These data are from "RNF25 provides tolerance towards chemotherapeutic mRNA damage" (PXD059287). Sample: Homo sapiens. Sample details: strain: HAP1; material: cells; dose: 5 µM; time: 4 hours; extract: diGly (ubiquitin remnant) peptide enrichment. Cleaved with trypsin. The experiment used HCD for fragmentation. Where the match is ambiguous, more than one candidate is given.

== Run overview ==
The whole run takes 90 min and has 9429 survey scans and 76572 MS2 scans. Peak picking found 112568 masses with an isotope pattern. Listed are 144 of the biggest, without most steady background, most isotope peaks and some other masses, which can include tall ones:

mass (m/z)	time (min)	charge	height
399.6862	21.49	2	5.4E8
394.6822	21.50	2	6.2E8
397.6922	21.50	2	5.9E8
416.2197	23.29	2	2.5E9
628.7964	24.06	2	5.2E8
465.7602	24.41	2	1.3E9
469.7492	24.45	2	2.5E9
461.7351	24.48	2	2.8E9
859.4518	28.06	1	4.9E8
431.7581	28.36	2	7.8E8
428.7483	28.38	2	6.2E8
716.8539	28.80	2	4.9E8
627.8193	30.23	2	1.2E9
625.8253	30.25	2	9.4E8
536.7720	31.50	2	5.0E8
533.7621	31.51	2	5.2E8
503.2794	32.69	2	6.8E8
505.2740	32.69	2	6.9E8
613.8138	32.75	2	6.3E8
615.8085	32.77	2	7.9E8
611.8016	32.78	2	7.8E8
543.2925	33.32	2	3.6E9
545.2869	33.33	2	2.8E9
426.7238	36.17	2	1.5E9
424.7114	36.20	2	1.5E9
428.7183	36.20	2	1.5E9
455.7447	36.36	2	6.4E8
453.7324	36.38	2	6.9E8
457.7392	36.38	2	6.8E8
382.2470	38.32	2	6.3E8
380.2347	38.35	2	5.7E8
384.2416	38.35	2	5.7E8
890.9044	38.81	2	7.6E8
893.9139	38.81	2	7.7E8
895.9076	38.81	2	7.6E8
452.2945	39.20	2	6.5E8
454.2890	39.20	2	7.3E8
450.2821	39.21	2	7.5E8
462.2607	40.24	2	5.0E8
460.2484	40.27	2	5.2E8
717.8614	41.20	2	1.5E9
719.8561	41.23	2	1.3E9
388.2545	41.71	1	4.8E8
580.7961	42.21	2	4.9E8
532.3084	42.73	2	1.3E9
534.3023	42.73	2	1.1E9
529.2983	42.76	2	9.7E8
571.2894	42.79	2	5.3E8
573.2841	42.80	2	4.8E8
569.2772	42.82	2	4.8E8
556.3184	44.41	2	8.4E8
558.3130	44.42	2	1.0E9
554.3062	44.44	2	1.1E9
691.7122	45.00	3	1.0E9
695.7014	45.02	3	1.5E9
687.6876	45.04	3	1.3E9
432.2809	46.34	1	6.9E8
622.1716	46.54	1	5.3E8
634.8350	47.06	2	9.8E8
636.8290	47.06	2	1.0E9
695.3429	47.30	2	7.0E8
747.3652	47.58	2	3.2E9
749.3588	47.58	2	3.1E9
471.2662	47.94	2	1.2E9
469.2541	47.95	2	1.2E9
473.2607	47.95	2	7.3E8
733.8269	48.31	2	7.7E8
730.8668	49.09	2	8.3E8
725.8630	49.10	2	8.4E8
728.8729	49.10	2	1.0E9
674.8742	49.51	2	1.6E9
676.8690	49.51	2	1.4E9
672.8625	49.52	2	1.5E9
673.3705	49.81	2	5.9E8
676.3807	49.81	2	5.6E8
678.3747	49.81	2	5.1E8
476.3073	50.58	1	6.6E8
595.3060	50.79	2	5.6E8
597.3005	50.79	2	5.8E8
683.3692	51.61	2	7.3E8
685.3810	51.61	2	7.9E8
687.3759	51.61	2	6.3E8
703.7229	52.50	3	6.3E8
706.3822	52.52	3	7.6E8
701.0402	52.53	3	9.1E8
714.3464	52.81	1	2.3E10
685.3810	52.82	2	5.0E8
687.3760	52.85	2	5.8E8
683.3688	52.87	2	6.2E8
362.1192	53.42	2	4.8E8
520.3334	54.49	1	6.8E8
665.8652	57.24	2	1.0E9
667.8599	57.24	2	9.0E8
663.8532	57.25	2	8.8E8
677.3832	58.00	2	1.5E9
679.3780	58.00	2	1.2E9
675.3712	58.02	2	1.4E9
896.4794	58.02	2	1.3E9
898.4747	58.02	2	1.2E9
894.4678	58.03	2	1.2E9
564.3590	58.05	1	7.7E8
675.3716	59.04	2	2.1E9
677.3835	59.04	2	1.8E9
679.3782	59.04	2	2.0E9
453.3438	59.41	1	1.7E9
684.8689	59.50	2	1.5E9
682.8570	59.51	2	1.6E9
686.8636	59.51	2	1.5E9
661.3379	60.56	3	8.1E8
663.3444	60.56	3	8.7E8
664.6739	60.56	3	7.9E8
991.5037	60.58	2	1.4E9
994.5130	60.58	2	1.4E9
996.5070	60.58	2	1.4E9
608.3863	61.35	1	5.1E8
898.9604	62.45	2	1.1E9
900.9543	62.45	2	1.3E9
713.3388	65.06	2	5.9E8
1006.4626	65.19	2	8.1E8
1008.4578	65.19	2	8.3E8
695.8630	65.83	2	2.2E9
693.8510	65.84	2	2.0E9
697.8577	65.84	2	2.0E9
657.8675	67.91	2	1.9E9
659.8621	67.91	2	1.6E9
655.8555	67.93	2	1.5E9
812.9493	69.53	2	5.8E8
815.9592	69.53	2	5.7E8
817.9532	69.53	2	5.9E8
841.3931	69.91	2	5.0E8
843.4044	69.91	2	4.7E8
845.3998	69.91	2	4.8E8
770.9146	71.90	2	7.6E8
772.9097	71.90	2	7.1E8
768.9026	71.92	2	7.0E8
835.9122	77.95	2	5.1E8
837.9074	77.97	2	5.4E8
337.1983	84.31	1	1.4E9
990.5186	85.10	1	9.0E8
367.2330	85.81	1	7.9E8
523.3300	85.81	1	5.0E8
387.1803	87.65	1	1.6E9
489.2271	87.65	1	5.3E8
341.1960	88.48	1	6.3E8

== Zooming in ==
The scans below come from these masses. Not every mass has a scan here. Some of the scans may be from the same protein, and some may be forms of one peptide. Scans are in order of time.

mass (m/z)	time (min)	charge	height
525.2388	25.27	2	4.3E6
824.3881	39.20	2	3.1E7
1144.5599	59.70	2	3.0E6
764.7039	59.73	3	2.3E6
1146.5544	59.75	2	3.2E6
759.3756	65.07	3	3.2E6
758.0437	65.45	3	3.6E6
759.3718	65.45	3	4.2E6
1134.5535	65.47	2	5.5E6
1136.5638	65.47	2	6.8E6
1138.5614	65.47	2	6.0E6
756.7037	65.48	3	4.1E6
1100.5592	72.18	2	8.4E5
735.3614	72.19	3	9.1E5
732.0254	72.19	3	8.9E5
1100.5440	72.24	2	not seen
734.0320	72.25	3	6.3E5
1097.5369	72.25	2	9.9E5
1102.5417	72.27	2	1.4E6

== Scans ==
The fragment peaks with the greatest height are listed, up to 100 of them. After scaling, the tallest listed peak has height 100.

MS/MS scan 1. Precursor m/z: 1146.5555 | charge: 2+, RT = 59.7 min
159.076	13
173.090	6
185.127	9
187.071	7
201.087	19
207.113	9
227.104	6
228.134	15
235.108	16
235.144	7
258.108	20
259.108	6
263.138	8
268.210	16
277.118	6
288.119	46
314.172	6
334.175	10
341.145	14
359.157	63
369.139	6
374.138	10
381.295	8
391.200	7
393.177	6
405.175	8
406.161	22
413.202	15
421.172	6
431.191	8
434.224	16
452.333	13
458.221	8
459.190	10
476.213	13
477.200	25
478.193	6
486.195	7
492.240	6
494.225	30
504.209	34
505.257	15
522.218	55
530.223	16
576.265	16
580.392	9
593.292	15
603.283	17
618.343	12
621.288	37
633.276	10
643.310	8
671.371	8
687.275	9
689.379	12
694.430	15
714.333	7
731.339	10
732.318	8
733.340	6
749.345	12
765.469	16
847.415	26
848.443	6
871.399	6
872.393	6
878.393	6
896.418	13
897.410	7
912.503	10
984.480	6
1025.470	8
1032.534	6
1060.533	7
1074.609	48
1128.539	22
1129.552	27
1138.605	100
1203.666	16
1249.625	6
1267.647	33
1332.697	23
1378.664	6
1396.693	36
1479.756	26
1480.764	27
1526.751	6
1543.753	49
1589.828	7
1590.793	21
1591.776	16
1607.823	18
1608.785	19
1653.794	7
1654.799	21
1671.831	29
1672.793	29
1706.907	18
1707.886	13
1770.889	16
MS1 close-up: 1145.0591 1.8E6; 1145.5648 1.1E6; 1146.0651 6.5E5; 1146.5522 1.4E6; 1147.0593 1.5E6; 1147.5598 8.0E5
First choice: TGEAYVQFEEPEM[Oxidation]ANQALLK[Label:13C(6)15N(2)]
Reliability: 99%
Fragment annotation: y2 at 268.210; y3 at 381.295; y4 at 452.333; y5 at 580.392; y6 at 694.430; y7 at 765.469; y8 at 912.503; y10 at 1138.605; y11 at 1267.647; y12 at 1396.693; y13 at 1543.753; y14 at 1671.831; y15 at 1770.889; b2 at 159.076; b3 at 288.119; b4 at 359.157; b5 at 522.218; b6 at 621.288; b7 at 749.345; b8 at 896.418; b9 at 1025.470; y10-CH4SO at 1074.609; y11-H2O at 1249.625; y12-CH4SO at 1332.697; y12-H2O at 1378.664; y13-CH4SO at 1479.756; y13-NH3 at 1526.751; y14-CH4SO at 1607.823; y14-H2O at 1653.794; y14-NH3 at 1654.799; b4-H2O at 341.145; b5-H2O at 504.209; b6-H2O at 603.283; b7-H2O at 731.339; b7-NH3 at 732.318; b8-H2O at 878.393; a5 at 494.225; a6 at 593.292; internal-EA-CO at 173.090; internal-AL at 185.127; internal-GE at 187.071; internal-EA at 201.087; internal-AY-CO at 207.113; internal-EP at 227.104; internal-VQ at 228.134; internal-AY at 235.108; internal-YV-CO at 235.144; internal-GEA at 258.108; internal-FE-H2O at 259.108; internal-YV at 263.138; internal-FE at 277.118; internal-AYV at 334.175; internal-PEM[Oxidation] at 374.138; internal-YVQ at 391.200; internal-QFE at 405.175; internal-FEE at 406.161; internal-GEAY at 421.172; internal-PEM[Oxidation]ANQ at 687.275; y13-CH4SO 13C at 1480.764

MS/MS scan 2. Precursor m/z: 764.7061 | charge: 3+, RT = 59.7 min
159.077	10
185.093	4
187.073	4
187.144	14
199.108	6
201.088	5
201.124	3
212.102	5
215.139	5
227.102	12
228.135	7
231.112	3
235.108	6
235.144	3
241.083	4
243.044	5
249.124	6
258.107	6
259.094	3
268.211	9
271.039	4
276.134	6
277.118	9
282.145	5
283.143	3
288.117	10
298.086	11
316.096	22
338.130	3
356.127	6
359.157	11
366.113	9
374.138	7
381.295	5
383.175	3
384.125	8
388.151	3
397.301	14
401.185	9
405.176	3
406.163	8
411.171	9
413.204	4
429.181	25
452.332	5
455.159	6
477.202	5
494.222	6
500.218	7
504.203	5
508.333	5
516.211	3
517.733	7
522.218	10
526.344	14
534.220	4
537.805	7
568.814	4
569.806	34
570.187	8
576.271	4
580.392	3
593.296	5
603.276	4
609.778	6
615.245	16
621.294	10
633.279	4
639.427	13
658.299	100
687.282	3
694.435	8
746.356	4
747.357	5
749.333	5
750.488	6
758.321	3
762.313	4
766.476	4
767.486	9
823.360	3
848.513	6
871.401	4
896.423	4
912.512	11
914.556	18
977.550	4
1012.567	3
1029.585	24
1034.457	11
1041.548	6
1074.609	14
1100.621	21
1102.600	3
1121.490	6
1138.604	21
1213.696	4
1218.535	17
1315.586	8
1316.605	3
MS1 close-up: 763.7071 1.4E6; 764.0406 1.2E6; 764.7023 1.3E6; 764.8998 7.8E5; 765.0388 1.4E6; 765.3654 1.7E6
The same neutral mass as scan 1, in a different charge state and at about the same time. Shared peaks include scan 1's b8, y2, y3, y4, y5, y6, y8 and y10.
First choice: TGEAYVQFEEPEM[Oxidation]ANQALLK[Label:13C(6)15N(2)]
Reliability: 99%
Fragment annotation: y2 at 268.211; y3 at 381.295; y4 at 452.332; y5 at 580.392; y6 at 694.435; y8 at 912.512; y9 at 1041.548; y10 at 1138.604; y10^2+ at 569.806; b2 at 159.077; b3 at 288.117; b4 at 359.157; b5 at 522.218; b6 at 621.294; b8 at 896.423; y8-CH4SO at 848.513; y9-CH4SO at 977.550; y10-CH4SO at 1074.609; y10-CH4SO^2+ at 537.805; b5-H2O at 504.203; b6-H2O at 603.276; a5 at 494.222; a6 at 593.296

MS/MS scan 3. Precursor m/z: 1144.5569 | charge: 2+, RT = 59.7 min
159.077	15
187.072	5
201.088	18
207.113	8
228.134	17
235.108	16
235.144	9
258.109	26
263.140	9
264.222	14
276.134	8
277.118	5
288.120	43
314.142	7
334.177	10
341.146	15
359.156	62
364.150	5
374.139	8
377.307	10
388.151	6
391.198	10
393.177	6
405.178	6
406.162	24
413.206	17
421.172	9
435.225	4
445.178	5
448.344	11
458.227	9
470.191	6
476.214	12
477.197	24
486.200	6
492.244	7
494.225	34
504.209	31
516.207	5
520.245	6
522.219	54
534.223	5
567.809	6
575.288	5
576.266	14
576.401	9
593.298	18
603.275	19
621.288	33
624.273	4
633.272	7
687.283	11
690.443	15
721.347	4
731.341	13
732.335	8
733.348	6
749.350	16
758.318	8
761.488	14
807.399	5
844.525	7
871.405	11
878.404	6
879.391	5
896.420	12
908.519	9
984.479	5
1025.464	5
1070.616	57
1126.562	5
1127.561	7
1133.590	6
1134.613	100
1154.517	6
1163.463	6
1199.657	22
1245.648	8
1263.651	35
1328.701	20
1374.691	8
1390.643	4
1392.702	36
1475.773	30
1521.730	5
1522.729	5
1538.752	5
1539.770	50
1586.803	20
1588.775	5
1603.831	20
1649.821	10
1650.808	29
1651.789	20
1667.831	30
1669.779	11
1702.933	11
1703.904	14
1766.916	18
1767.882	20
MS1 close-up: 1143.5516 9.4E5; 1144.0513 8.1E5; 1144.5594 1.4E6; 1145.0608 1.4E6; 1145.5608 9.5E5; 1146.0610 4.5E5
Compared with scan 1, this peptide measures about 4.00 Da lighter. Recurring here: that scan's b2, b3, b4, b5, b6, b7, b8 and b9. Shifted by that mass: that scan's y3 to 377.307, y4 to 448.344, y5 to 576.401, y6 to 690.443, y7 to 761.488.
First choice: TGEAYVQFEEPEM[Oxidation]ANQALLK[Label:2H(4)]
Reliability: 99%
Fragment annotation: y2 at 264.222; y3 at 377.307; y4 at 448.344; y5 at 576.401; y6 at 690.443; y7 at 761.488; y8 at 908.519; y10 at 1134.613; y10^2+ at 567.809; y11 at 1263.651; y12 at 1392.702; y13 at 1539.770; y14 at 1667.831; y15 at 1766.916; b2 at 159.077; b3 at 288.120; b4 at 359.156; b5 at 522.219; b6 at 621.288; b7 at 749.350; b8 at 896.420; b9 at 1025.464; b10 at 1154.517; y8-CH4SO at 844.525; y10-CH4SO at 1070.616; y11-CH4SO at 1199.657; y11-H2O at 1245.648; y12-CH4SO at 1328.701; y12-H2O at 1374.691; y13-CH4SO at 1475.773; y13-NH3 at 1522.729; y14-CH4SO at 1603.831; y14-H2O at 1649.821; y14-NH3 at 1650.808; b4-H2O at 341.146; b5-H2O at 504.209; b6-H2O at 603.275; b7-H2O at 731.341; b8-H2O at 878.404; b8-NH3 at 879.391; a5 at 494.225; a6 at 593.298; internal-GE at 187.072; internal-EA at 201.088; internal-AY-CO at 207.113; internal-VQ at 228.134; internal-AY at 235.108; internal-YV-CO at 235.144; internal-GEA at 258.109; internal-YV at 263.140; internal-QF at 276.134; internal-FE at 277.118; internal-AYV at 334.177; internal-EAY at 364.150; internal-PEM[Oxidation] at 374.139; internal-FEE-H2O at 388.151; internal-YVQ at 391.198; internal-QFE at 405.178; internal-FEE at 406.162; internal-GEAY at 421.172; internal-PEM[Oxidation]A at 445.178; internal-QFEE at 534.223; internal-PEM[Oxidation]ANQ at 687.283

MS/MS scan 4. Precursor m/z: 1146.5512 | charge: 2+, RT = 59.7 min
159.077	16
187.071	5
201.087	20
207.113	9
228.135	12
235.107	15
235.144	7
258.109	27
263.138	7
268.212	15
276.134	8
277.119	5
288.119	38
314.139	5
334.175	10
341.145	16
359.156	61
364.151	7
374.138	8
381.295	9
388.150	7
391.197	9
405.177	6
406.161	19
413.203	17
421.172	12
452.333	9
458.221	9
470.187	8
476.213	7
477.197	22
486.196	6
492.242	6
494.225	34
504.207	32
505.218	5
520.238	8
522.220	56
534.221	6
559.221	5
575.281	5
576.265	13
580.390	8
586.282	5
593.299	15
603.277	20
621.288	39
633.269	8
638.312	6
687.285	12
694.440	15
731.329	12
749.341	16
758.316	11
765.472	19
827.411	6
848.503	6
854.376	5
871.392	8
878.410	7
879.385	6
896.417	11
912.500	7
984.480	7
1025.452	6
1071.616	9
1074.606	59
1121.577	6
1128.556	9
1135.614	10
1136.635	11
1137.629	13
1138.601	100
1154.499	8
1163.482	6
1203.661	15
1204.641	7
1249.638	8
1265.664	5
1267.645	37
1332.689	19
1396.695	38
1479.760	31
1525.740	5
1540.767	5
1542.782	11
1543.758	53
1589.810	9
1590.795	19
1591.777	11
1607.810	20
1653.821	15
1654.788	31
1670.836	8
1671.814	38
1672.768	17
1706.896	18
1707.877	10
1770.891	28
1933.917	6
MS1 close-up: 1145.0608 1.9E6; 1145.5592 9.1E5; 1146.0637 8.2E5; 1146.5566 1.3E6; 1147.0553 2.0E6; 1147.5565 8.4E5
Same precursor as scan 1 and at about the same time. Shared peaks include scan 1's y7, y8, y10, y11, y12, y13, y14 and y15.
First choice: TGEAYVQFEEPEM[Oxidation]ANQALLK[Label:13C(6)15N(2)]
Reliability: 99%
Fragment annotation: y2 at 268.212; y3 at 381.295; y4 at 452.333; y5 at 580.390; y6 at 694.440; y7 at 765.472; y8 at 912.500; y10 at 1138.601; y11 at 1267.645; y12 at 1396.695; y13 at 1543.758; y14 at 1671.814; y15 at 1770.891; b2 at 159.077; b3 at 288.119; b4 at 359.156; b5 at 522.220; b6 at 621.288; b7 at 749.341; b8 at 896.417; b9 at 1025.452; b10 at 1154.499; y8-CH4SO at 848.503; y10-CH4SO at 1074.606; y10-NH3 at 1121.577; y11-H2O at 1249.638; y12-CH4SO at 1332.689; y13-CH4SO at 1479.760; y13-H2O at 1525.740; y14-CH4SO at 1607.810; y14-NH3 at 1654.788; y14-H2O^2+ at 827.411; y15-CH4SO at 1706.896; b4-H2O at 341.145; b5-H2O at 504.207; b6-H2O at 603.277; b8-H2O at 878.410; b8-NH3 at 879.385; a5 at 494.225; internal-GE at 187.071; internal-EA at 201.087; internal-AY-CO at 207.113; internal-VQ at 228.135; internal-AY at 235.107; internal-YV-CO at 235.144; internal-GEA at 258.109; internal-YV at 263.138; internal-QF at 276.134; internal-FE at 277.119; internal-AYV at 334.175; internal-EAY at 364.151; internal-PEM[Oxidation] at 374.138; internal-FEE-H2O at 388.150; internal-YVQ at 391.197; internal-QFE at 405.177; internal-FEE at 406.161; internal-GEAY at 421.172; internal-QFEE at 534.221; internal-PEM[Oxidation]AN at 559.221

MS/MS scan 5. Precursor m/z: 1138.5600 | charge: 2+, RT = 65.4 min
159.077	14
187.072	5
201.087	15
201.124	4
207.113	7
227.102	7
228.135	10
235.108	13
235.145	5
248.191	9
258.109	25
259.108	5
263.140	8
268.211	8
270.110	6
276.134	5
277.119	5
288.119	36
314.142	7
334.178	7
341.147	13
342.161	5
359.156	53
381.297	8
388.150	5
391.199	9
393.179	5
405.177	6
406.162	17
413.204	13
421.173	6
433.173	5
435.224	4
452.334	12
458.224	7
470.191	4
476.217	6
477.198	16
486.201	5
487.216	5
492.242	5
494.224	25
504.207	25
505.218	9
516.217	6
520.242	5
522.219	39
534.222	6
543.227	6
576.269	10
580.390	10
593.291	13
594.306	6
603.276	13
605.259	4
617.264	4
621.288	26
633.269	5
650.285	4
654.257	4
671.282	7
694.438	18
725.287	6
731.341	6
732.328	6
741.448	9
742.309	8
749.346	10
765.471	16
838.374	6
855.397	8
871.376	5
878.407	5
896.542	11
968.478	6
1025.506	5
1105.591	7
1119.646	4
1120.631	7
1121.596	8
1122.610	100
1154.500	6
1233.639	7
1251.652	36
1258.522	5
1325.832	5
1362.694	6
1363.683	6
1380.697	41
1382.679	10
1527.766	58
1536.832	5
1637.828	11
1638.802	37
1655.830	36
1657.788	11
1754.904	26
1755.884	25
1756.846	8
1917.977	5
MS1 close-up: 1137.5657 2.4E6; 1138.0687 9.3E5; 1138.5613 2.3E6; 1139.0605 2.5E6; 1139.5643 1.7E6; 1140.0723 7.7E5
Compared with scan 4, the neutral mass is about 15.98 Da lighter. Recurring here: scan 4's b7, b10, y2, y3, y4, y5, y6 and y7. Shifted by that mass: that scan's y10 to 1122.610, y11 to 1251.652, y12 to 1380.697, y13 to 1527.766, y14 to 1655.830.
First choice: TGEAYVQFEEPEMANQALLK[Label:13C(6)15N(2)]
Reliability: 99%
Fragment annotation: y2 at 268.211; y3 at 381.297; y4 at 452.334; y5 at 580.390; y6 at 694.438; y7 at 765.471; y10 at 1122.610; y11 at 1251.652; y12 at 1380.697; y13 at 1527.766; y14 at 1655.830; y15 at 1754.904; y16 at 1917.977; b2 at 159.077; b3 at 288.119; b4 at 359.156; b5 at 522.219; b6 at 621.288; b7 at 749.346; b10 at 1154.500; y10-NH3 at 1105.591; y11-H2O at 1233.639; y12-H2O at 1362.694; y12-NH3 at 1363.683; y14-H2O at 1637.828; y14-NH3 at 1638.802; b3-H2O at 270.110; b4-H2O at 341.147; b5-H2O at 504.207; b6-H2O at 603.276; b7-H2O at 731.341; b7-NH3 at 732.328; b8-H2O at 878.407; a5 at 494.224; a6 at 593.291; internal-GE at 187.072; internal-EA at 201.087; internal-AY-CO at 207.113; internal-EP at 227.102; internal-VQ at 228.135; internal-AY at 235.108; internal-YV-CO at 235.145; internal-GEA at 258.109; internal-FE-H2O at 259.108; internal-YV at 263.140; internal-QF at 276.134; internal-FE at 277.119; internal-AYV at 334.178; internal-FEE-H2O at 388.150; internal-YVQ at 391.199; internal-QFE at 405.177; internal-FEE at 406.162; internal-GEAY at 421.173; internal-QFEE at 534.222; internal-PEMAN at 543.227; internal-PEMANQ at 671.282

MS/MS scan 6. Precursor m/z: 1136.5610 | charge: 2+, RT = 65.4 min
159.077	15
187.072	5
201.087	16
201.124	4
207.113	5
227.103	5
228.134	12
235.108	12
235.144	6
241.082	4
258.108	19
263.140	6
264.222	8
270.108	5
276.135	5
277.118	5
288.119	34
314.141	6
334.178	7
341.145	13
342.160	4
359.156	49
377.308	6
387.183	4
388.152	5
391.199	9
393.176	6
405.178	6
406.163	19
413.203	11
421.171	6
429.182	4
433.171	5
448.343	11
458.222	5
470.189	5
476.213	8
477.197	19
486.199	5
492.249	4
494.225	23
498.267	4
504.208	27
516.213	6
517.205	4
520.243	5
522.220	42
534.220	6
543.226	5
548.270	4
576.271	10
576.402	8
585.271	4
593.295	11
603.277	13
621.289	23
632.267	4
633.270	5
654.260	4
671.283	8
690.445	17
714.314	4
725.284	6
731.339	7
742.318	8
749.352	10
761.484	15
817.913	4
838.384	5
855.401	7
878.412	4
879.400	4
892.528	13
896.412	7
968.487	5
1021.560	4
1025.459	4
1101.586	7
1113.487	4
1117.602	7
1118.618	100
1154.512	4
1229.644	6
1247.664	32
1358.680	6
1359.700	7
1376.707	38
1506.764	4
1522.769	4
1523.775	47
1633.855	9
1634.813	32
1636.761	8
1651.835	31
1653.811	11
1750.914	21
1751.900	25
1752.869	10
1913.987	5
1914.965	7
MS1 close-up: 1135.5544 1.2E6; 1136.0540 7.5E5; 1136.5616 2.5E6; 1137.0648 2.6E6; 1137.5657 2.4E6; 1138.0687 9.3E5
Compared with scan 3, the neutral mass is about 15.99 Da lighter. The peaks in common include that scan's b9, b10, y2, y3, y4, y5, y6 and y7. Shifted by that mass: scan 3's y8 to 892.528, y10 to 1118.618, y11 to 1247.664, y12 to 1376.707, y13 to 1523.775.
First choice: TGEAYVQFEEPEMANQALLK[Label:2H(4)]
Reliability: 99%
Fragment annotation: y2 at 264.222; y3 at 377.308; y4 at 448.343; y5 at 576.402; y6 at 690.445; y7 at 761.484; y8 at 892.528; y9 at 1021.560; y10 at 1118.618; y11 at 1247.664; y12 at 1376.707; y13 at 1523.775; y14 at 1651.835; y15 at 1750.914; b2 at 159.077; b3 at 288.119; b4 at 359.156; b5 at 522.220; b6 at 621.289; b7 at 749.352; b8 at 896.412; b9 at 1025.459; b10 at 1154.512; y10-NH3 at 1101.586; y11-H2O at 1229.644; y14-NH3 at 1634.813; y14-NH3^2+ at 817.913; b3-H2O at 270.108; b4-H2O at 341.145; b5-H2O at 504.208; b6-H2O at 603.277; b7-H2O at 731.339; b8-H2O at 878.412; a5 at 494.225; a6 at 593.295; internal-GE at 187.072; internal-EA at 201.087; internal-AY-CO at 207.113; internal-EP at 227.103; internal-VQ at 228.134; internal-AY at 235.108; internal-YV-CO at 235.144; internal-GEA at 258.108; internal-YV at 263.140; internal-QF at 276.135; internal-FE at 277.118; internal-AYV at 334.178; internal-FEE-H2O at 388.152; internal-YVQ at 391.199; internal-QFE at 405.178; internal-FEE at 406.163; internal-GEAY at 421.171; internal-PEMA at 429.182; internal-QFEE at 534.220; internal-PEMAN at 543.226; internal-PEMANQ at 671.283

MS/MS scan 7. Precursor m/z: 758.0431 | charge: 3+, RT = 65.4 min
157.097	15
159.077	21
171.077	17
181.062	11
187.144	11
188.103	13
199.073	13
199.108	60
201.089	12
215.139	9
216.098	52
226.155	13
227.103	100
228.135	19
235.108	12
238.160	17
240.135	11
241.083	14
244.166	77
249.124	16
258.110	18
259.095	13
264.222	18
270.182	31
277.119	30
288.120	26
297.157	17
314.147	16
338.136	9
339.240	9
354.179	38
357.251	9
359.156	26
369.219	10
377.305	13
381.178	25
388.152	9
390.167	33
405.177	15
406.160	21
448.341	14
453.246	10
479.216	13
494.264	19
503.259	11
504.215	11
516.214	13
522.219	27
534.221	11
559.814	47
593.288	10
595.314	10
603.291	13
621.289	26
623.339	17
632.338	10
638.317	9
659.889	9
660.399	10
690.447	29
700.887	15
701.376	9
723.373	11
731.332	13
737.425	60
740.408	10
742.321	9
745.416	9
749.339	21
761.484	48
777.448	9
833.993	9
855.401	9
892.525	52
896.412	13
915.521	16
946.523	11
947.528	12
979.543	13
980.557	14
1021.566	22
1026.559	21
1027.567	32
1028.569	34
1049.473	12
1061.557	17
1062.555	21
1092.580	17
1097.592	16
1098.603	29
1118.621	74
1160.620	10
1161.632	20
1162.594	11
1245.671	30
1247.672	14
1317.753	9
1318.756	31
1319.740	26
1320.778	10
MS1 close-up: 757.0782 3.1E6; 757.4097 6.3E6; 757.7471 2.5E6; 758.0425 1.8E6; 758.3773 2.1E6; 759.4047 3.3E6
Same neutral mass as scan 6, at another charge and at about the same time. Shared peaks include that scan's y3, y4, y6, y7, y8, y9, y10 and y11.
First choice: TGEAYVQFEEPEMANQALLK[Label:2H(4)]
Reliability: 99%
Fragment annotation: y2 at 264.222; y3 at 377.305; y4 at 448.341; y6 at 690.447; y7 at 761.484; y8 at 892.525; y9 at 1021.566; y10 at 1118.621; y10^2+ at 559.814; y11 at 1247.672; b2 at 159.077; b3 at 288.120; b4 at 359.156; b5 at 522.219; b6 at 621.289; b8 at 896.412; b5-H2O at 504.215; b7-H2O at 731.332; internal-GEA at 258.110; internal-ANQ at 314.147; internal-FEE-H2O at 388.152; internal-QFE at 405.177; internal-FEE at 406.160; internal-QFEE at 534.221

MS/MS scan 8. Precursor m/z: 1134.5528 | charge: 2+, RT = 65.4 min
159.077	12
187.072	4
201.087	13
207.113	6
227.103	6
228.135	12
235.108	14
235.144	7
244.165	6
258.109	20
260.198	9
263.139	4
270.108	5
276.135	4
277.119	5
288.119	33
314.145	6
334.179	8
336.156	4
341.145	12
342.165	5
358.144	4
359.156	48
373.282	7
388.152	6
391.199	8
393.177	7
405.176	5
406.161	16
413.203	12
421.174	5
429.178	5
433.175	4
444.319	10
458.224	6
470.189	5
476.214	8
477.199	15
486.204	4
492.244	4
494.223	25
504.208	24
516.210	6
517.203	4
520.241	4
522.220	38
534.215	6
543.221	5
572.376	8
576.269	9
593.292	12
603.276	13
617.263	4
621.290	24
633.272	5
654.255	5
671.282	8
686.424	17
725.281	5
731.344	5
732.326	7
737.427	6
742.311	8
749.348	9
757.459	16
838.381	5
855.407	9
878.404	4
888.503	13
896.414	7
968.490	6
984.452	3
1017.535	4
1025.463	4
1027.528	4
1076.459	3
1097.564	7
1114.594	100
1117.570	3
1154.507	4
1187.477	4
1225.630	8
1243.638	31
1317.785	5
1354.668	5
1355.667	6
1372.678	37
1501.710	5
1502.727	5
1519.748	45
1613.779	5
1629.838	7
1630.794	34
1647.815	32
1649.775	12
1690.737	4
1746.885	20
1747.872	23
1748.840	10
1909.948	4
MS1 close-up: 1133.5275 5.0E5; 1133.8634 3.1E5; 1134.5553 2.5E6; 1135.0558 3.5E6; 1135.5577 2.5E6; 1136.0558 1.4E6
Relative to scan 6, the neutral mass is about 4.02 Da lighter. Shared peaks include scan 6's b3, b4, b5, b6, b7, b8, b9 and b10. Shifted by that mass: scan 6's y2 to 260.198, y3 to 373.282, y4 to 444.319, y5 to 572.376, y6 to 686.424.
First choice: TGEAYVQFEEPEMANQALLK
Reliability: 99%
Fragment annotation: y2 at 260.198; y3 at 373.282; y4 at 444.319; y5 at 572.376; y6 at 686.424; y7 at 757.459; y8 at 888.503; y9 at 1017.535; y10 at 1114.594; y11 at 1243.638; y12 at 1372.678; y13 at 1519.748; y14 at 1647.815; y15 at 1746.885; y16 at 1909.948; b2 at 159.077; b3 at 288.119; b4 at 359.156; b5 at 522.220; b6 at 621.290; b7 at 749.348; b8 at 896.414; b9 at 1025.463; b10 at 1154.507; y10-NH3 at 1097.564; y11-H2O at 1225.630; y12-H2O at 1354.668; y12-NH3 at 1355.667; y13-NH3 at 1502.727; y14-NH3 at 1630.794; b3-H2O at 270.108; b4-H2O at 341.145; b5-H2O at 504.208; b6-H2O at 603.276; b7-H2O at 731.344; b7-NH3 at 732.326; b8-H2O at 878.404; a5 at 494.223; a6 at 593.292; internal-GE at 187.072; internal-EA at 201.087; internal-AY-CO at 207.113; internal-EP at 227.103; internal-VQ at 228.135; internal-AY at 235.108; internal-YV-CO at 235.144; internal-GEA at 258.109; internal-YV at 263.139; internal-QF at 276.135; internal-FE at 277.119; internal-ANQ at 314.145; internal-AYV at 334.179; internal-PEM at 358.144; internal-FEE-H2O at 388.152; internal-YVQ at 391.199; internal-QFE at 405.176; internal-FEE at 406.161; internal-GEAY at 421.174; internal-PEMAN at 543.221; internal-PEMANQ at 671.282

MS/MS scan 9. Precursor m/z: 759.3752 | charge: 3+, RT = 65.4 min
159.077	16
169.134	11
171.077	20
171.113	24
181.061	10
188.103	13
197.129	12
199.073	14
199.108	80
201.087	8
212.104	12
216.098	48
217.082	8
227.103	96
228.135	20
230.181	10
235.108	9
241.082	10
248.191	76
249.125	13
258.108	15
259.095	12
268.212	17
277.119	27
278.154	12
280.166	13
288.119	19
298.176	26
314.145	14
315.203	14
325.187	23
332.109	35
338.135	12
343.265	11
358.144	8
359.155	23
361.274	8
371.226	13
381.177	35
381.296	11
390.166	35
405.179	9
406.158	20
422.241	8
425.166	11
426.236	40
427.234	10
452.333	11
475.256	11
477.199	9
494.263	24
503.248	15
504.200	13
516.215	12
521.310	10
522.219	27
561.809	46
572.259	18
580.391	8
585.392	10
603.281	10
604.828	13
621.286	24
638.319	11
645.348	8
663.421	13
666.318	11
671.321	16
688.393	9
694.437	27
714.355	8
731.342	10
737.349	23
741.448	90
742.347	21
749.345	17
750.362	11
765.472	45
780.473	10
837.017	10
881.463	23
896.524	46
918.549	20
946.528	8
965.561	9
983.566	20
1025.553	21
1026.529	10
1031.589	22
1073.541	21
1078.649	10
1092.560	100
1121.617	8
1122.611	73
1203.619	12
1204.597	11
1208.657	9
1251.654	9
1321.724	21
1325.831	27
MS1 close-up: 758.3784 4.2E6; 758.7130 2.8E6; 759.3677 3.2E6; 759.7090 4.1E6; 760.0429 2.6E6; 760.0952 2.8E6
The same neutral mass as scan 5, at another charge and at about the same time. Shared peaks include scan 5's y2, y3, y4, y5, y6, y7, y10 and y11.
First choice: TGEAYVQFEEPEMANQALLK[Label:13C(6)15N(2)]
Reliability: 99%
Fragment annotation: y2 at 268.212; y3 at 381.296; y4 at 452.333; y5 at 580.391; y6 at 694.437; y7 at 765.472; y8 at 896.524; y9 at 1025.553; y10 at 1122.611; y10^2+ at 561.809; y11 at 1251.654; b2 at 159.077; b3 at 288.119; b4 at 359.155; b5 at 522.219; b6 at 621.286; b7 at 749.345; b6-H2O at 603.281; b7-H2O at 731.342; internal-GEA at 258.108; internal-ANQ at 314.145; internal-PEM at 358.144; internal-QFE at 405.179; internal-FEE at 406.158; internal-NQAL at 427.234

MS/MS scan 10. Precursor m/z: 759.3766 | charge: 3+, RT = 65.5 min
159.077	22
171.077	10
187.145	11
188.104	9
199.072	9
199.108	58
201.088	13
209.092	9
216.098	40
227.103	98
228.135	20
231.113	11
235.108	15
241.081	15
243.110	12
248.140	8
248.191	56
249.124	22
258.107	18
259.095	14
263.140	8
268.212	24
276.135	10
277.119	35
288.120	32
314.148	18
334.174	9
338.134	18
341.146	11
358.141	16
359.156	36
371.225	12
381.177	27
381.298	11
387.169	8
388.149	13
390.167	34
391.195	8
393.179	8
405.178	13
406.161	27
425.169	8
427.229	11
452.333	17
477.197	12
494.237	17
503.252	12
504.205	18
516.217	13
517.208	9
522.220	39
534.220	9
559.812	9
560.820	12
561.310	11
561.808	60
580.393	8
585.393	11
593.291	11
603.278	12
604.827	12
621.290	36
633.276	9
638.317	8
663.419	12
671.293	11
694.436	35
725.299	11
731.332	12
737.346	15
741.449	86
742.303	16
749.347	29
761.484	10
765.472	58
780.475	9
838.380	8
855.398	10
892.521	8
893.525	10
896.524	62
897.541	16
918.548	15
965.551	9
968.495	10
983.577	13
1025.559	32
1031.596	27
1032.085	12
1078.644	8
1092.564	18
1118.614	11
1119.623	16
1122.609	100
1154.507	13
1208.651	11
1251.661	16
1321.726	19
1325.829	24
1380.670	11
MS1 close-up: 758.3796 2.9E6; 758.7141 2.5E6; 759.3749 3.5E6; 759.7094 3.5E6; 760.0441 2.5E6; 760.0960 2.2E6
Same neutral mass as scan 5, in a different charge state and at about the same time. Recurring here: scan 5's y2, y3, y4, y5, y6, y7, y10 and y11.
First choice: TGEAYVQFEEPEMANQALLK[Label:13C(6)15N(2)]
Reliability: 99%
Fragment annotation: y2 at 268.212; y3 at 381.298; y4 at 452.333; y5 at 580.393; y6 at 694.436; y7 at 765.472; y9 at 1025.559; y10 at 1122.609; y10^2+ at 561.808; y11 at 1251.661; b2 at 159.077; b3 at 288.120; b4 at 359.156; b5 at 522.220; b6 at 621.290; b7 at 749.347; b10 at 1154.507; b4-H2O at 341.146; b5-H2O at 504.205; b6-H2O at 603.278; b7-H2O at 731.332; a6 at 593.291; internal-GEA at 258.107; internal-ANQ at 314.148; internal-AYV at 334.174; internal-PEM at 358.141; internal-QFE-H2O at 387.169; internal-FEE-H2O at 388.149; internal-QFE at 405.178; internal-FEE at 406.161; internal-NQAL at 427.229; internal-QFEE at 534.220

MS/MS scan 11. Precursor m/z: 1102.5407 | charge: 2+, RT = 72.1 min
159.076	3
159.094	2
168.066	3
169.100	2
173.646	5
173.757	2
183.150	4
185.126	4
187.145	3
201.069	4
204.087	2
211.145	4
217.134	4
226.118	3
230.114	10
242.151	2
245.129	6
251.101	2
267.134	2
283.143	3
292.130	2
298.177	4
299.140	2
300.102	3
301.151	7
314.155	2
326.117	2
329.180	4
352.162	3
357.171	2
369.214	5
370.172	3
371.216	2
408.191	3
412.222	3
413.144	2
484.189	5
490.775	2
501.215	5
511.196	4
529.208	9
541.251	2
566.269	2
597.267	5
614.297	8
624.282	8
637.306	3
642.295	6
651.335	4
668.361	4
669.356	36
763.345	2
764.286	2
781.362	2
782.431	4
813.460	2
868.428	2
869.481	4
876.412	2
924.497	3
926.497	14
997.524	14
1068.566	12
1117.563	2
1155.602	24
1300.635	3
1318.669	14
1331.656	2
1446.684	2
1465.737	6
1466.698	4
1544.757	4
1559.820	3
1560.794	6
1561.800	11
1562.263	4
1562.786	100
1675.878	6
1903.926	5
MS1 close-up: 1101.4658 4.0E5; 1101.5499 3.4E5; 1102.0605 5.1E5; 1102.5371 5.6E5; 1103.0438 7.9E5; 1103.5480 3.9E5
First choice: TGAAC[+125.0477]LPFYSAAGSIPSGVSGR[+10.0083]
Reliability: 90%
Fragment annotation: y1 at 185.126; y2 at 242.151; y3 at 329.180; y7 at 669.356; y8 at 782.431; y9 at 869.481; y10 at 926.497; y11 at 997.524; y12 at 1068.566; y13 at 1155.602; y14 at 1318.669; y15 at 1465.737; y16 at 1562.786; y17 at 1675.878; y18 at 1903.926; b2 at 159.076; b3 at 230.114; b4 at 301.151; b5 at 529.208; b6 at 642.295; y7-H2O at 651.335; y14-H2O at 1300.635; y16-H2O at 1544.757; b4-H2O at 283.143; b5-H2O at 511.196; b6-H2O at 624.282; a5 at 501.215; a6 at 614.297; internal-LP-CO at 183.150; internal-LP at 211.145; internal-PF-CO at 217.134; internal-PF at 245.129; internal-YS at 251.101; internal-SIP at 298.177; internal-AC[+125.0477] at 300.102; internal-PFY at 408.191

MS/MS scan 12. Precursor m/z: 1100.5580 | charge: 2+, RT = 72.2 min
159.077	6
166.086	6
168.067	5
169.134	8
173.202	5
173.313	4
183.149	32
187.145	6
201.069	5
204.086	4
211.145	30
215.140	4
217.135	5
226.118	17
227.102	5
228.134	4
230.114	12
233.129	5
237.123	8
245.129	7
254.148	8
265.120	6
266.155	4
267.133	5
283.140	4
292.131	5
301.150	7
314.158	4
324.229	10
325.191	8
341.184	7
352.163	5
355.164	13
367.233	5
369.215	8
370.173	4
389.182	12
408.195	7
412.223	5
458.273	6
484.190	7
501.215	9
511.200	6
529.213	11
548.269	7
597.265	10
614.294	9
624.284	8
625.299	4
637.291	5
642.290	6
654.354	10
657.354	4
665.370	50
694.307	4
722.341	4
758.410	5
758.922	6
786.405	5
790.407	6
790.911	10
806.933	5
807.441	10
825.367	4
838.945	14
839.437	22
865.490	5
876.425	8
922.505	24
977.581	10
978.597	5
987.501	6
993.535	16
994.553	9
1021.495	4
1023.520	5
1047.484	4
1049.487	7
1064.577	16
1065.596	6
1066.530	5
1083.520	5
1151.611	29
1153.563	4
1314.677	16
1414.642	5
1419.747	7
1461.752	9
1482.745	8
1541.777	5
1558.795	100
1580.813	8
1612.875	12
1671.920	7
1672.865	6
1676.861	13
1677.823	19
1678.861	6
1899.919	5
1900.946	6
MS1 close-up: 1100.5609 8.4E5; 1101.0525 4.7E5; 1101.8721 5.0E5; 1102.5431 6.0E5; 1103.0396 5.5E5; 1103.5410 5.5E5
Against scan 11, this peptide measures about 3.97 Da lighter. Recurring here: scan 11's b2, b3, b4, b5 and b6. Shifted by that mass: that scan's y12 to 1064.577, y13 to 1151.611, y14 to 1314.677, y15 to 1461.752, y16 to 1558.795.
First choice: TGAAC[+125.0477]LPFYSAAGSIPSGVSGR[+6.0201]
Reliability: 90%
Fragment annotation: y3 at 325.191; y7 at 665.370; y9 at 865.490; y10 at 922.505; y11 at 993.535; y12 at 1064.577; y13 at 1151.611; y14 at 1314.677; y15 at 1461.752; y16 at 1558.795; y18 at 1899.919; y20^2+ at 1021.495; b2 at 159.077; b3 at 230.114; b4 at 301.150; b5 at 529.213; b6 at 642.290; b9 at 1049.487; y16-NH3 at 1541.777; b4-H2O at 283.140; b5-H2O at 511.200; b6-H2O at 624.284; a5 at 501.215; a6 at 614.294; internal-PSGV at 341.184

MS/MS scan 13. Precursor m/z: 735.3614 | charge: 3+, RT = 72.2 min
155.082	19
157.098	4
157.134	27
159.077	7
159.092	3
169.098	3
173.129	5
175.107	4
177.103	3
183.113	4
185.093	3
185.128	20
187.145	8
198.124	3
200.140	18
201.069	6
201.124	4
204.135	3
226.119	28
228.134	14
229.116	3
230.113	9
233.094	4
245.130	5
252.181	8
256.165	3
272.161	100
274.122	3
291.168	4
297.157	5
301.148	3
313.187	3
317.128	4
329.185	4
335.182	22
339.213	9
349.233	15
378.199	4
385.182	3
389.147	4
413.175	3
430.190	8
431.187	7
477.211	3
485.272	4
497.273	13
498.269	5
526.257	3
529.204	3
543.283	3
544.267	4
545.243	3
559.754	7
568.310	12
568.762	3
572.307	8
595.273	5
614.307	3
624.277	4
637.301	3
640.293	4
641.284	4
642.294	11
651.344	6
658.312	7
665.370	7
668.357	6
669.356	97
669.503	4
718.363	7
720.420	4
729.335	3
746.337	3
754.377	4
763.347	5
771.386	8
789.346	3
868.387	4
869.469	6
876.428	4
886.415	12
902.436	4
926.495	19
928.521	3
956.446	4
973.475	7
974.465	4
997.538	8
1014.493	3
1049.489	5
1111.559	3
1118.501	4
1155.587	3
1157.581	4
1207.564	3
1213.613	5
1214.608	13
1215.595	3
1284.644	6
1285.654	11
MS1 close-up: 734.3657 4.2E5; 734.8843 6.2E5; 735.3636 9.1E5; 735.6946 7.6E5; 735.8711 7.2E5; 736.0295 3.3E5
Same neutral mass as scan 11, at another charge and at about the same time. Shared peaks include scan 11's b6, y1, y3, y7, y9, y10, y11 and y13.
First choice: TGAAC[+125.0477]LPFYSAAGSIPSGVSGR[+10.0083]
Reliability: 90%
Fragment annotation: y1 at 185.128; y3 at 329.185; y5 at 485.272; y6 at 572.307; y7 at 669.356; y7^2+ at 335.182; y9 at 869.469; y10 at 926.495; y11 at 997.538; y13 at 1155.587; b2 at 159.077; b3 at 230.113; b4 at 301.148; b5 at 529.204; b6 at 642.294; b8 at 886.415; b9 at 1049.489; b11 at 1207.564; y7-H2O at 651.344; y20-H2O^2+ at 1014.493; b6-H2O at 624.277; b8-H2O at 868.387; b10-H2O at 1118.501; internal-PFYSAA at 637.301

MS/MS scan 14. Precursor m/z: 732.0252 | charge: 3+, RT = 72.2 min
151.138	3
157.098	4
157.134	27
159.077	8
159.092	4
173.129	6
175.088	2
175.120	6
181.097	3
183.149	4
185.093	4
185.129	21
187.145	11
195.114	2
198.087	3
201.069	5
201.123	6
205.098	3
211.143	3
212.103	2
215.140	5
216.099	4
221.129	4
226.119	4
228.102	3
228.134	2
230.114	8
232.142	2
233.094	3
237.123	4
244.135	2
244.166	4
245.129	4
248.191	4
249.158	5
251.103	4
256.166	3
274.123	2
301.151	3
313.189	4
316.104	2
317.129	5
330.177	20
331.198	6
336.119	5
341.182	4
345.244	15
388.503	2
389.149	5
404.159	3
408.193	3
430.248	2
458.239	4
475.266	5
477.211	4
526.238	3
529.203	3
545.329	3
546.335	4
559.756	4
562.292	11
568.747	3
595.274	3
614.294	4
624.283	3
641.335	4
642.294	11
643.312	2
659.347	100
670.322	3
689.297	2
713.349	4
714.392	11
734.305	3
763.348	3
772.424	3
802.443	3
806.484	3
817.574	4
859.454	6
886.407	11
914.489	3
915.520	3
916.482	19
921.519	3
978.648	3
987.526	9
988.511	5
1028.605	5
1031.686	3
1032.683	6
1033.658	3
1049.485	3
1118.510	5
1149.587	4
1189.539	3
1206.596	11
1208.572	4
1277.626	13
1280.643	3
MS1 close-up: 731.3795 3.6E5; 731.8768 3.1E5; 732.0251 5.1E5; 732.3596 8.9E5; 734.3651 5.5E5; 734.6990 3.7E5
Compared with scan 12, the neutral mass is about 6.05 Da lighter. Recurring here: scan 12's b2, b3, b4, b5, b6 and b9. Moved by the same mass: that scan's y9 to 859.454.
First choice: TGAAC[+125.0477]LPFYSAAGSIPSGVSGR
Reliability: 90%
Fragment annotation: y1 at 175.120; y2 at 232.142; y5 at 475.266; y6 at 562.292; y7 at 659.347; y7^2+ at 330.177; y8 at 772.424; y9 at 859.454; y10 at 916.482; y11 at 987.526; b2 at 159.077; b3 at 230.114; b4 at 301.151; b5 at 529.203; b6 at 642.294; b8 at 886.407; b9 at 1049.485; y5-NH3 at 458.239; y7-H2O at 641.335; b3-H2O at 212.103; b6-H2O at 624.283; b10-H2O at 1118.510; b11-H2O at 1189.539; a6 at 614.294; internal-GV at 157.098; internal-SI-CO at 173.129; internal-LP-CO at 183.149; internal-PS at 185.093; internal-AGS-H2O at 198.087; internal-SI at 201.123; internal-LP at 211.143; internal-AGS at 216.099; internal-YS-H2O at 233.094; internal-PF at 245.129; internal-YS at 251.103; internal-PSGV at 341.182; internal-PFY at 408.193
Further peaks fit a co-eluting peptide: DYGVLLEGSGLALR (2+), giving b3 at 336.119; y8 at 802.443; y9 at 915.520; y10 at 1028.605

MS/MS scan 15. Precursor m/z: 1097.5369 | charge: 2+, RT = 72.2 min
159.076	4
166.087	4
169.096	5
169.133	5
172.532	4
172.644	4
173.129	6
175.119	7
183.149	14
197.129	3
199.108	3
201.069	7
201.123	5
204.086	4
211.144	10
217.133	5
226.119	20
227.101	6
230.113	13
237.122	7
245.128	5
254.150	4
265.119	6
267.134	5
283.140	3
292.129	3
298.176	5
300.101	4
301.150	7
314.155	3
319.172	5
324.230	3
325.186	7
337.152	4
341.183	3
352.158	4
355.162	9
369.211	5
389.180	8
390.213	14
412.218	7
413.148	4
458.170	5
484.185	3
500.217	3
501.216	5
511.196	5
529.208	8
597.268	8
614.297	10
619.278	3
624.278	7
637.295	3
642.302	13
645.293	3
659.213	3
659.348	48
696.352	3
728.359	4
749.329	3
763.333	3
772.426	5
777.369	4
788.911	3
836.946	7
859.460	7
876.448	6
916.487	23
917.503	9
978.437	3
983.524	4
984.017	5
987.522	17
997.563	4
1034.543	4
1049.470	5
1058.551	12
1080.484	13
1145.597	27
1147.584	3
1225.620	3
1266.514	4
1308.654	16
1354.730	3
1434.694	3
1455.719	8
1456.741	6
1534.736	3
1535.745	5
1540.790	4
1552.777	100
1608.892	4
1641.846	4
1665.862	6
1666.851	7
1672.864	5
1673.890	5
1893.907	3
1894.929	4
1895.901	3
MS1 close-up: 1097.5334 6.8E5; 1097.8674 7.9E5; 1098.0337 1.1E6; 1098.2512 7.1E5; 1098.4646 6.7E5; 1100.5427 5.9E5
Same neutral mass as scan 14, in a different charge state and at about the same time. Shared peaks include scan 14's b5, b9, y1, y7, y8, y9, y10 and y11.
First choice: TGAAC[+125.0477]LPFYSAAGSIPSGVSGR
Reliability: 90%
Fragment annotation: y1 at 175.119; y3 at 319.172; y7 at 659.348; y8 at 772.426; y9 at 859.460; y10 at 916.487; y11 at 987.522; y12 at 1058.551; y13 at 1145.597; y14 at 1308.654; y15 at 1455.719; y15^2+ at 728.359; y16 at 1552.777; y17 at 1665.862; y18 at 1893.907; b2 at 159.076; b3 at 230.113; b4 at 301.150; b5 at 529.208; b9 at 1049.470; b4-H2O at 283.140; b5-H2O at 511.196; b6-H2O at 624.278; a5 at 501.216; internal-SI-CO at 173.129; internal-LP-CO at 183.149; internal-SI at 201.123; internal-LP at 211.144; internal-PF-CO at 217.133; internal-PF at 245.128; internal-SIP at 298.176; internal-AC[+125.0477] at 300.101; internal-PSGV at 341.183; internal-PFYSAA at 637.295

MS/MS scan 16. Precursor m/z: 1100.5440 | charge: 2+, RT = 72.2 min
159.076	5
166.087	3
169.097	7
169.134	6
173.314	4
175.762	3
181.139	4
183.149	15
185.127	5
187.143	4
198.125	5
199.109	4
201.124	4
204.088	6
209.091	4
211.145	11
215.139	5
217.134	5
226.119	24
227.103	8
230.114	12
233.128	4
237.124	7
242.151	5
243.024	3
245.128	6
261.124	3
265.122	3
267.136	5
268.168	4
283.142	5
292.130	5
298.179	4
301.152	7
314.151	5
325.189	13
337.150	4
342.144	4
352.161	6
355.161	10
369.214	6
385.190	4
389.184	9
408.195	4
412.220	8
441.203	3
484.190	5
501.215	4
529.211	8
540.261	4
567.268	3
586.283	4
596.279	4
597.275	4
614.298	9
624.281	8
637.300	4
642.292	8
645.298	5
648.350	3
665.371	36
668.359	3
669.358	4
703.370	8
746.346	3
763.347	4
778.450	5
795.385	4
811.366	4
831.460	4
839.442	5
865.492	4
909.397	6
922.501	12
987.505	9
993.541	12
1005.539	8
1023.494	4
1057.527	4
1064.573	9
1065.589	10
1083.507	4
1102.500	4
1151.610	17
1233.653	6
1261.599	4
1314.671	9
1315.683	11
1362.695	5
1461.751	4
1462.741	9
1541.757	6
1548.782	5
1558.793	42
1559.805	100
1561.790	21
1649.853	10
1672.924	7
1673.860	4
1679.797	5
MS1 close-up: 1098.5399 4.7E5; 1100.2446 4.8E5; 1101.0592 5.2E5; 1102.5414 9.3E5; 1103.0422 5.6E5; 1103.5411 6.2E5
The same precursor as scan 12 and at about the same time. Shared peaks include that scan's y9, y10, y11, y12, y13, y14, y15 and y16.
First choice: TGAAC[+125.0477]LPFYSAAGSIPSGVSGR[+6.0201]
Reliability: 90%
Fragment annotation: y1 at 181.139; y3 at 325.189; y7 at 665.371; y8 at 778.450; y9 at 865.492; y10 at 922.501; y11 at 993.541; y12 at 1064.573; y13 at 1151.610; y14 at 1314.671; y15 at 1461.751; y16 at 1558.793; b2 at 159.076; b3 at 230.114; b4 at 301.152; b5 at 529.211; b6 at 642.292; y7-NH3 at 648.350; y16-NH3 at 1541.757; b4-H2O at 283.142; b6-H2O at 624.281; a5 at 501.215; a6 at 614.298; internal-SIP at 298.179; internal-PFY at 408.195; internal-PFYSAA at 637.300; y14 13C at 1315.683

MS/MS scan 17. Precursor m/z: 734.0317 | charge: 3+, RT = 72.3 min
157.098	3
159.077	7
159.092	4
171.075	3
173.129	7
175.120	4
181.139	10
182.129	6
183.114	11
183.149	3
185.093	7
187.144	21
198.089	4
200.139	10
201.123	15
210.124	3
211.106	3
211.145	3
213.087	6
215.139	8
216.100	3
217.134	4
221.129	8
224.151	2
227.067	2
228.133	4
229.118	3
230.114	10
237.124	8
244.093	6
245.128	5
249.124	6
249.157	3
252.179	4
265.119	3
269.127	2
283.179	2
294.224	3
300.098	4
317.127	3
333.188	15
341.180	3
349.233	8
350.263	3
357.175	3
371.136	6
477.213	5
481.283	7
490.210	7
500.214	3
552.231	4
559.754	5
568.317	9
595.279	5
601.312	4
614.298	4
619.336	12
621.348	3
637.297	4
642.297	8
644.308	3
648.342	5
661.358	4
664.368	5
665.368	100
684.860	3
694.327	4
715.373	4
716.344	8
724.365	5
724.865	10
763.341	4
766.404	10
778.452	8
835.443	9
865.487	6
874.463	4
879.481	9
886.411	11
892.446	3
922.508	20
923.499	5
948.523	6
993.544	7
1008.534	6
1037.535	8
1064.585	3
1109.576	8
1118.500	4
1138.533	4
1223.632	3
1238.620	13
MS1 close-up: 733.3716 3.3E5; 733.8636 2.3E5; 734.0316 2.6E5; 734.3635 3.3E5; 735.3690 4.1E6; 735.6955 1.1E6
Same neutral mass as scan 16, in a different charge state and at about the same time. Recurring here: that scan's b6, y1, y7, y8, y9, y10, y11 and y12.
First choice: TGAAC[+125.0477]LPFYSAAGSIPSGVSGR[+6.0201]
Reliability: 90%
Fragment annotation: y1 at 181.139; y5 at 481.283; y6 at 568.317; y7 at 665.368; y7^2+ at 333.188; y8 at 778.452; y9 at 865.487; y10 at 922.508; y11 at 993.544; y12 at 1064.585; b2 at 159.077; b3 at 230.114; b6 at 642.297; b8 at 886.411; y7-NH3 at 648.342; b10-H2O at 1118.500; a6 at 614.298; internal-AGS-H2O at 198.089; internal-AGS at 216.100; internal-PFYSAA at 637.297

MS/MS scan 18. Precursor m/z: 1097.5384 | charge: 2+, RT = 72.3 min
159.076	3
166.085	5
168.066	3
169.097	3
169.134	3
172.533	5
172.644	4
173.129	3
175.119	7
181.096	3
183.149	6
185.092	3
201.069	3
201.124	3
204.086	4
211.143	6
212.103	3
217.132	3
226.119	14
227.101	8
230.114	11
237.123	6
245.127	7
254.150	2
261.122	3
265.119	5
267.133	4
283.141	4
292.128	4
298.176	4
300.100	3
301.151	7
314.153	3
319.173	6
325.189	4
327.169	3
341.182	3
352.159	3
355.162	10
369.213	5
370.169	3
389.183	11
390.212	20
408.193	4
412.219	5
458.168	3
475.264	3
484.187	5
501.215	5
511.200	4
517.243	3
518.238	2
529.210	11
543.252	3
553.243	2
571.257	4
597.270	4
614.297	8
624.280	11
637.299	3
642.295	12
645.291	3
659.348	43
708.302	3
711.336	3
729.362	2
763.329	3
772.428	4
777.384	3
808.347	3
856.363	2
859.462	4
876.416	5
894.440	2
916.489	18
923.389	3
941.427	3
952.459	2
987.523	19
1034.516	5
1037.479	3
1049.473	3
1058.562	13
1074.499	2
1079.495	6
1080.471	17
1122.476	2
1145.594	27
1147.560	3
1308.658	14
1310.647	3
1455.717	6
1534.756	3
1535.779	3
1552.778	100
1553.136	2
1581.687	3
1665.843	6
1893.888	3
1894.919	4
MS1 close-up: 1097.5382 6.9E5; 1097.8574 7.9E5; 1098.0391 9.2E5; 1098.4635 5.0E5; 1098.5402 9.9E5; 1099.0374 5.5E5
Same precursor as scan 15 and at about the same time. Recurring here: that scan's y10, y11, y12, y13, y14, y15, y16 and y17.
First choice: TGAAC[+125.0477]LPFYSAAGSIPSGVSGR
Reliability: 90%
Fragment annotation: y1 at 175.119; y3 at 319.173; y5 at 475.264; y7 at 659.348; y8 at 772.428; y9 at 859.462; y10 at 916.489; y11 at 987.523; y12 at 1058.562; y13 at 1145.594; y14 at 1308.658; y15 at 1455.717; y16 at 1552.778; y17 at 1665.843; b2 at 159.076; b3 at 230.114; b4 at 301.151; b5 at 529.210; b6 at 642.295; b9 at 1049.473; y16-H2O at 1534.756; b3-H2O at 212.103; b4-H2O at 283.141; b5-H2O at 511.200; b6-H2O at 624.280; a5 at 501.215; a6 at 614.297; internal-SI-CO at 173.129; internal-LP-CO at 183.149; internal-PS at 185.092; internal-SI at 201.124; internal-LP at 211.143; internal-PF-CO at 217.132; internal-PF at 245.127; internal-SIP at 298.176; internal-AC[+125.0477] at 300.100; internal-PSGV at 341.182; internal-PFY at 408.193; internal-PFYSAA at 637.299

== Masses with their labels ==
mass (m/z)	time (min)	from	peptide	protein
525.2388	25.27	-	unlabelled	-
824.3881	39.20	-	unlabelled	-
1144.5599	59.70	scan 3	TGEAYVQFEEPEM[Oxidation]ANQALLK[Label:2H(4)]	GRSF1
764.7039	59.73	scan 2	TGEAYVQFEEPEM[Oxidation]ANQALLK[Label:13C(6)15N(2)]	GRSF1
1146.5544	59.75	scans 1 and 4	TGEAYVQFEEPEM[Oxidation]ANQALLK[Label:13C(6)15N(2)]	GRSF1
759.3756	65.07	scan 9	TGEAYVQFEEPEMANQALLK[Label:13C(6)15N(2)]	GRSF1
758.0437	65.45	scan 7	TGEAYVQFEEPEMANQALLK[Label:2H(4)]	GRSF1
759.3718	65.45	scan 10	TGEAYVQFEEPEMANQALLK[Label:13C(6)15N(2)]	GRSF1
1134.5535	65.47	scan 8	TGEAYVQFEEPEMANQALLK	GRSF1
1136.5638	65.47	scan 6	TGEAYVQFEEPEMANQALLK[Label:2H(4)]	GRSF1
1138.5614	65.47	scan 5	TGEAYVQFEEPEMANQALLK[Label:13C(6)15N(2)]	GRSF1
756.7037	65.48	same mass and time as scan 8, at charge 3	TGEAYVQFEEPEMANQALLK	GRSF1
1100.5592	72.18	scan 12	TGAAC[+125.0477]LPFYSAAGSIPSGVSGR[+6.0201]	GRSF1
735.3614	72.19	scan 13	TGAAC[+125.0477]LPFYSAAGSIPSGVSGR[+10.0083]	GRSF1
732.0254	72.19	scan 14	TGAAC[+125.0477]LPFYSAAGSIPSGVSGR	GRSF1
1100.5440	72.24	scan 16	TGAAC[+125.0477]LPFYSAAGSIPSGVSGR[+6.0201]	GRSF1
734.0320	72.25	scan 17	TGAAC[+125.0477]LPFYSAAGSIPSGVSGR[+6.0201]	GRSF1
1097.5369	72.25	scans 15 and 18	TGAAC[+125.0477]LPFYSAAGSIPSGVSGR	GRSF1
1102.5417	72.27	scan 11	TGAAC[+125.0477]LPFYSAAGSIPSGVSGR[+10.0083]	GRSF1

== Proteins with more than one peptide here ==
- Scans 1, 2, 3, 4, 5, 6, 7, 8, 9, 10, 11, 12, 13, 14, 15, 16, 17 and 18: 2 peptides of G-rich sequence factor 1 (GRSF1, Q12849). These scans cover residues 25-46 and 290-309 of its 480 residues.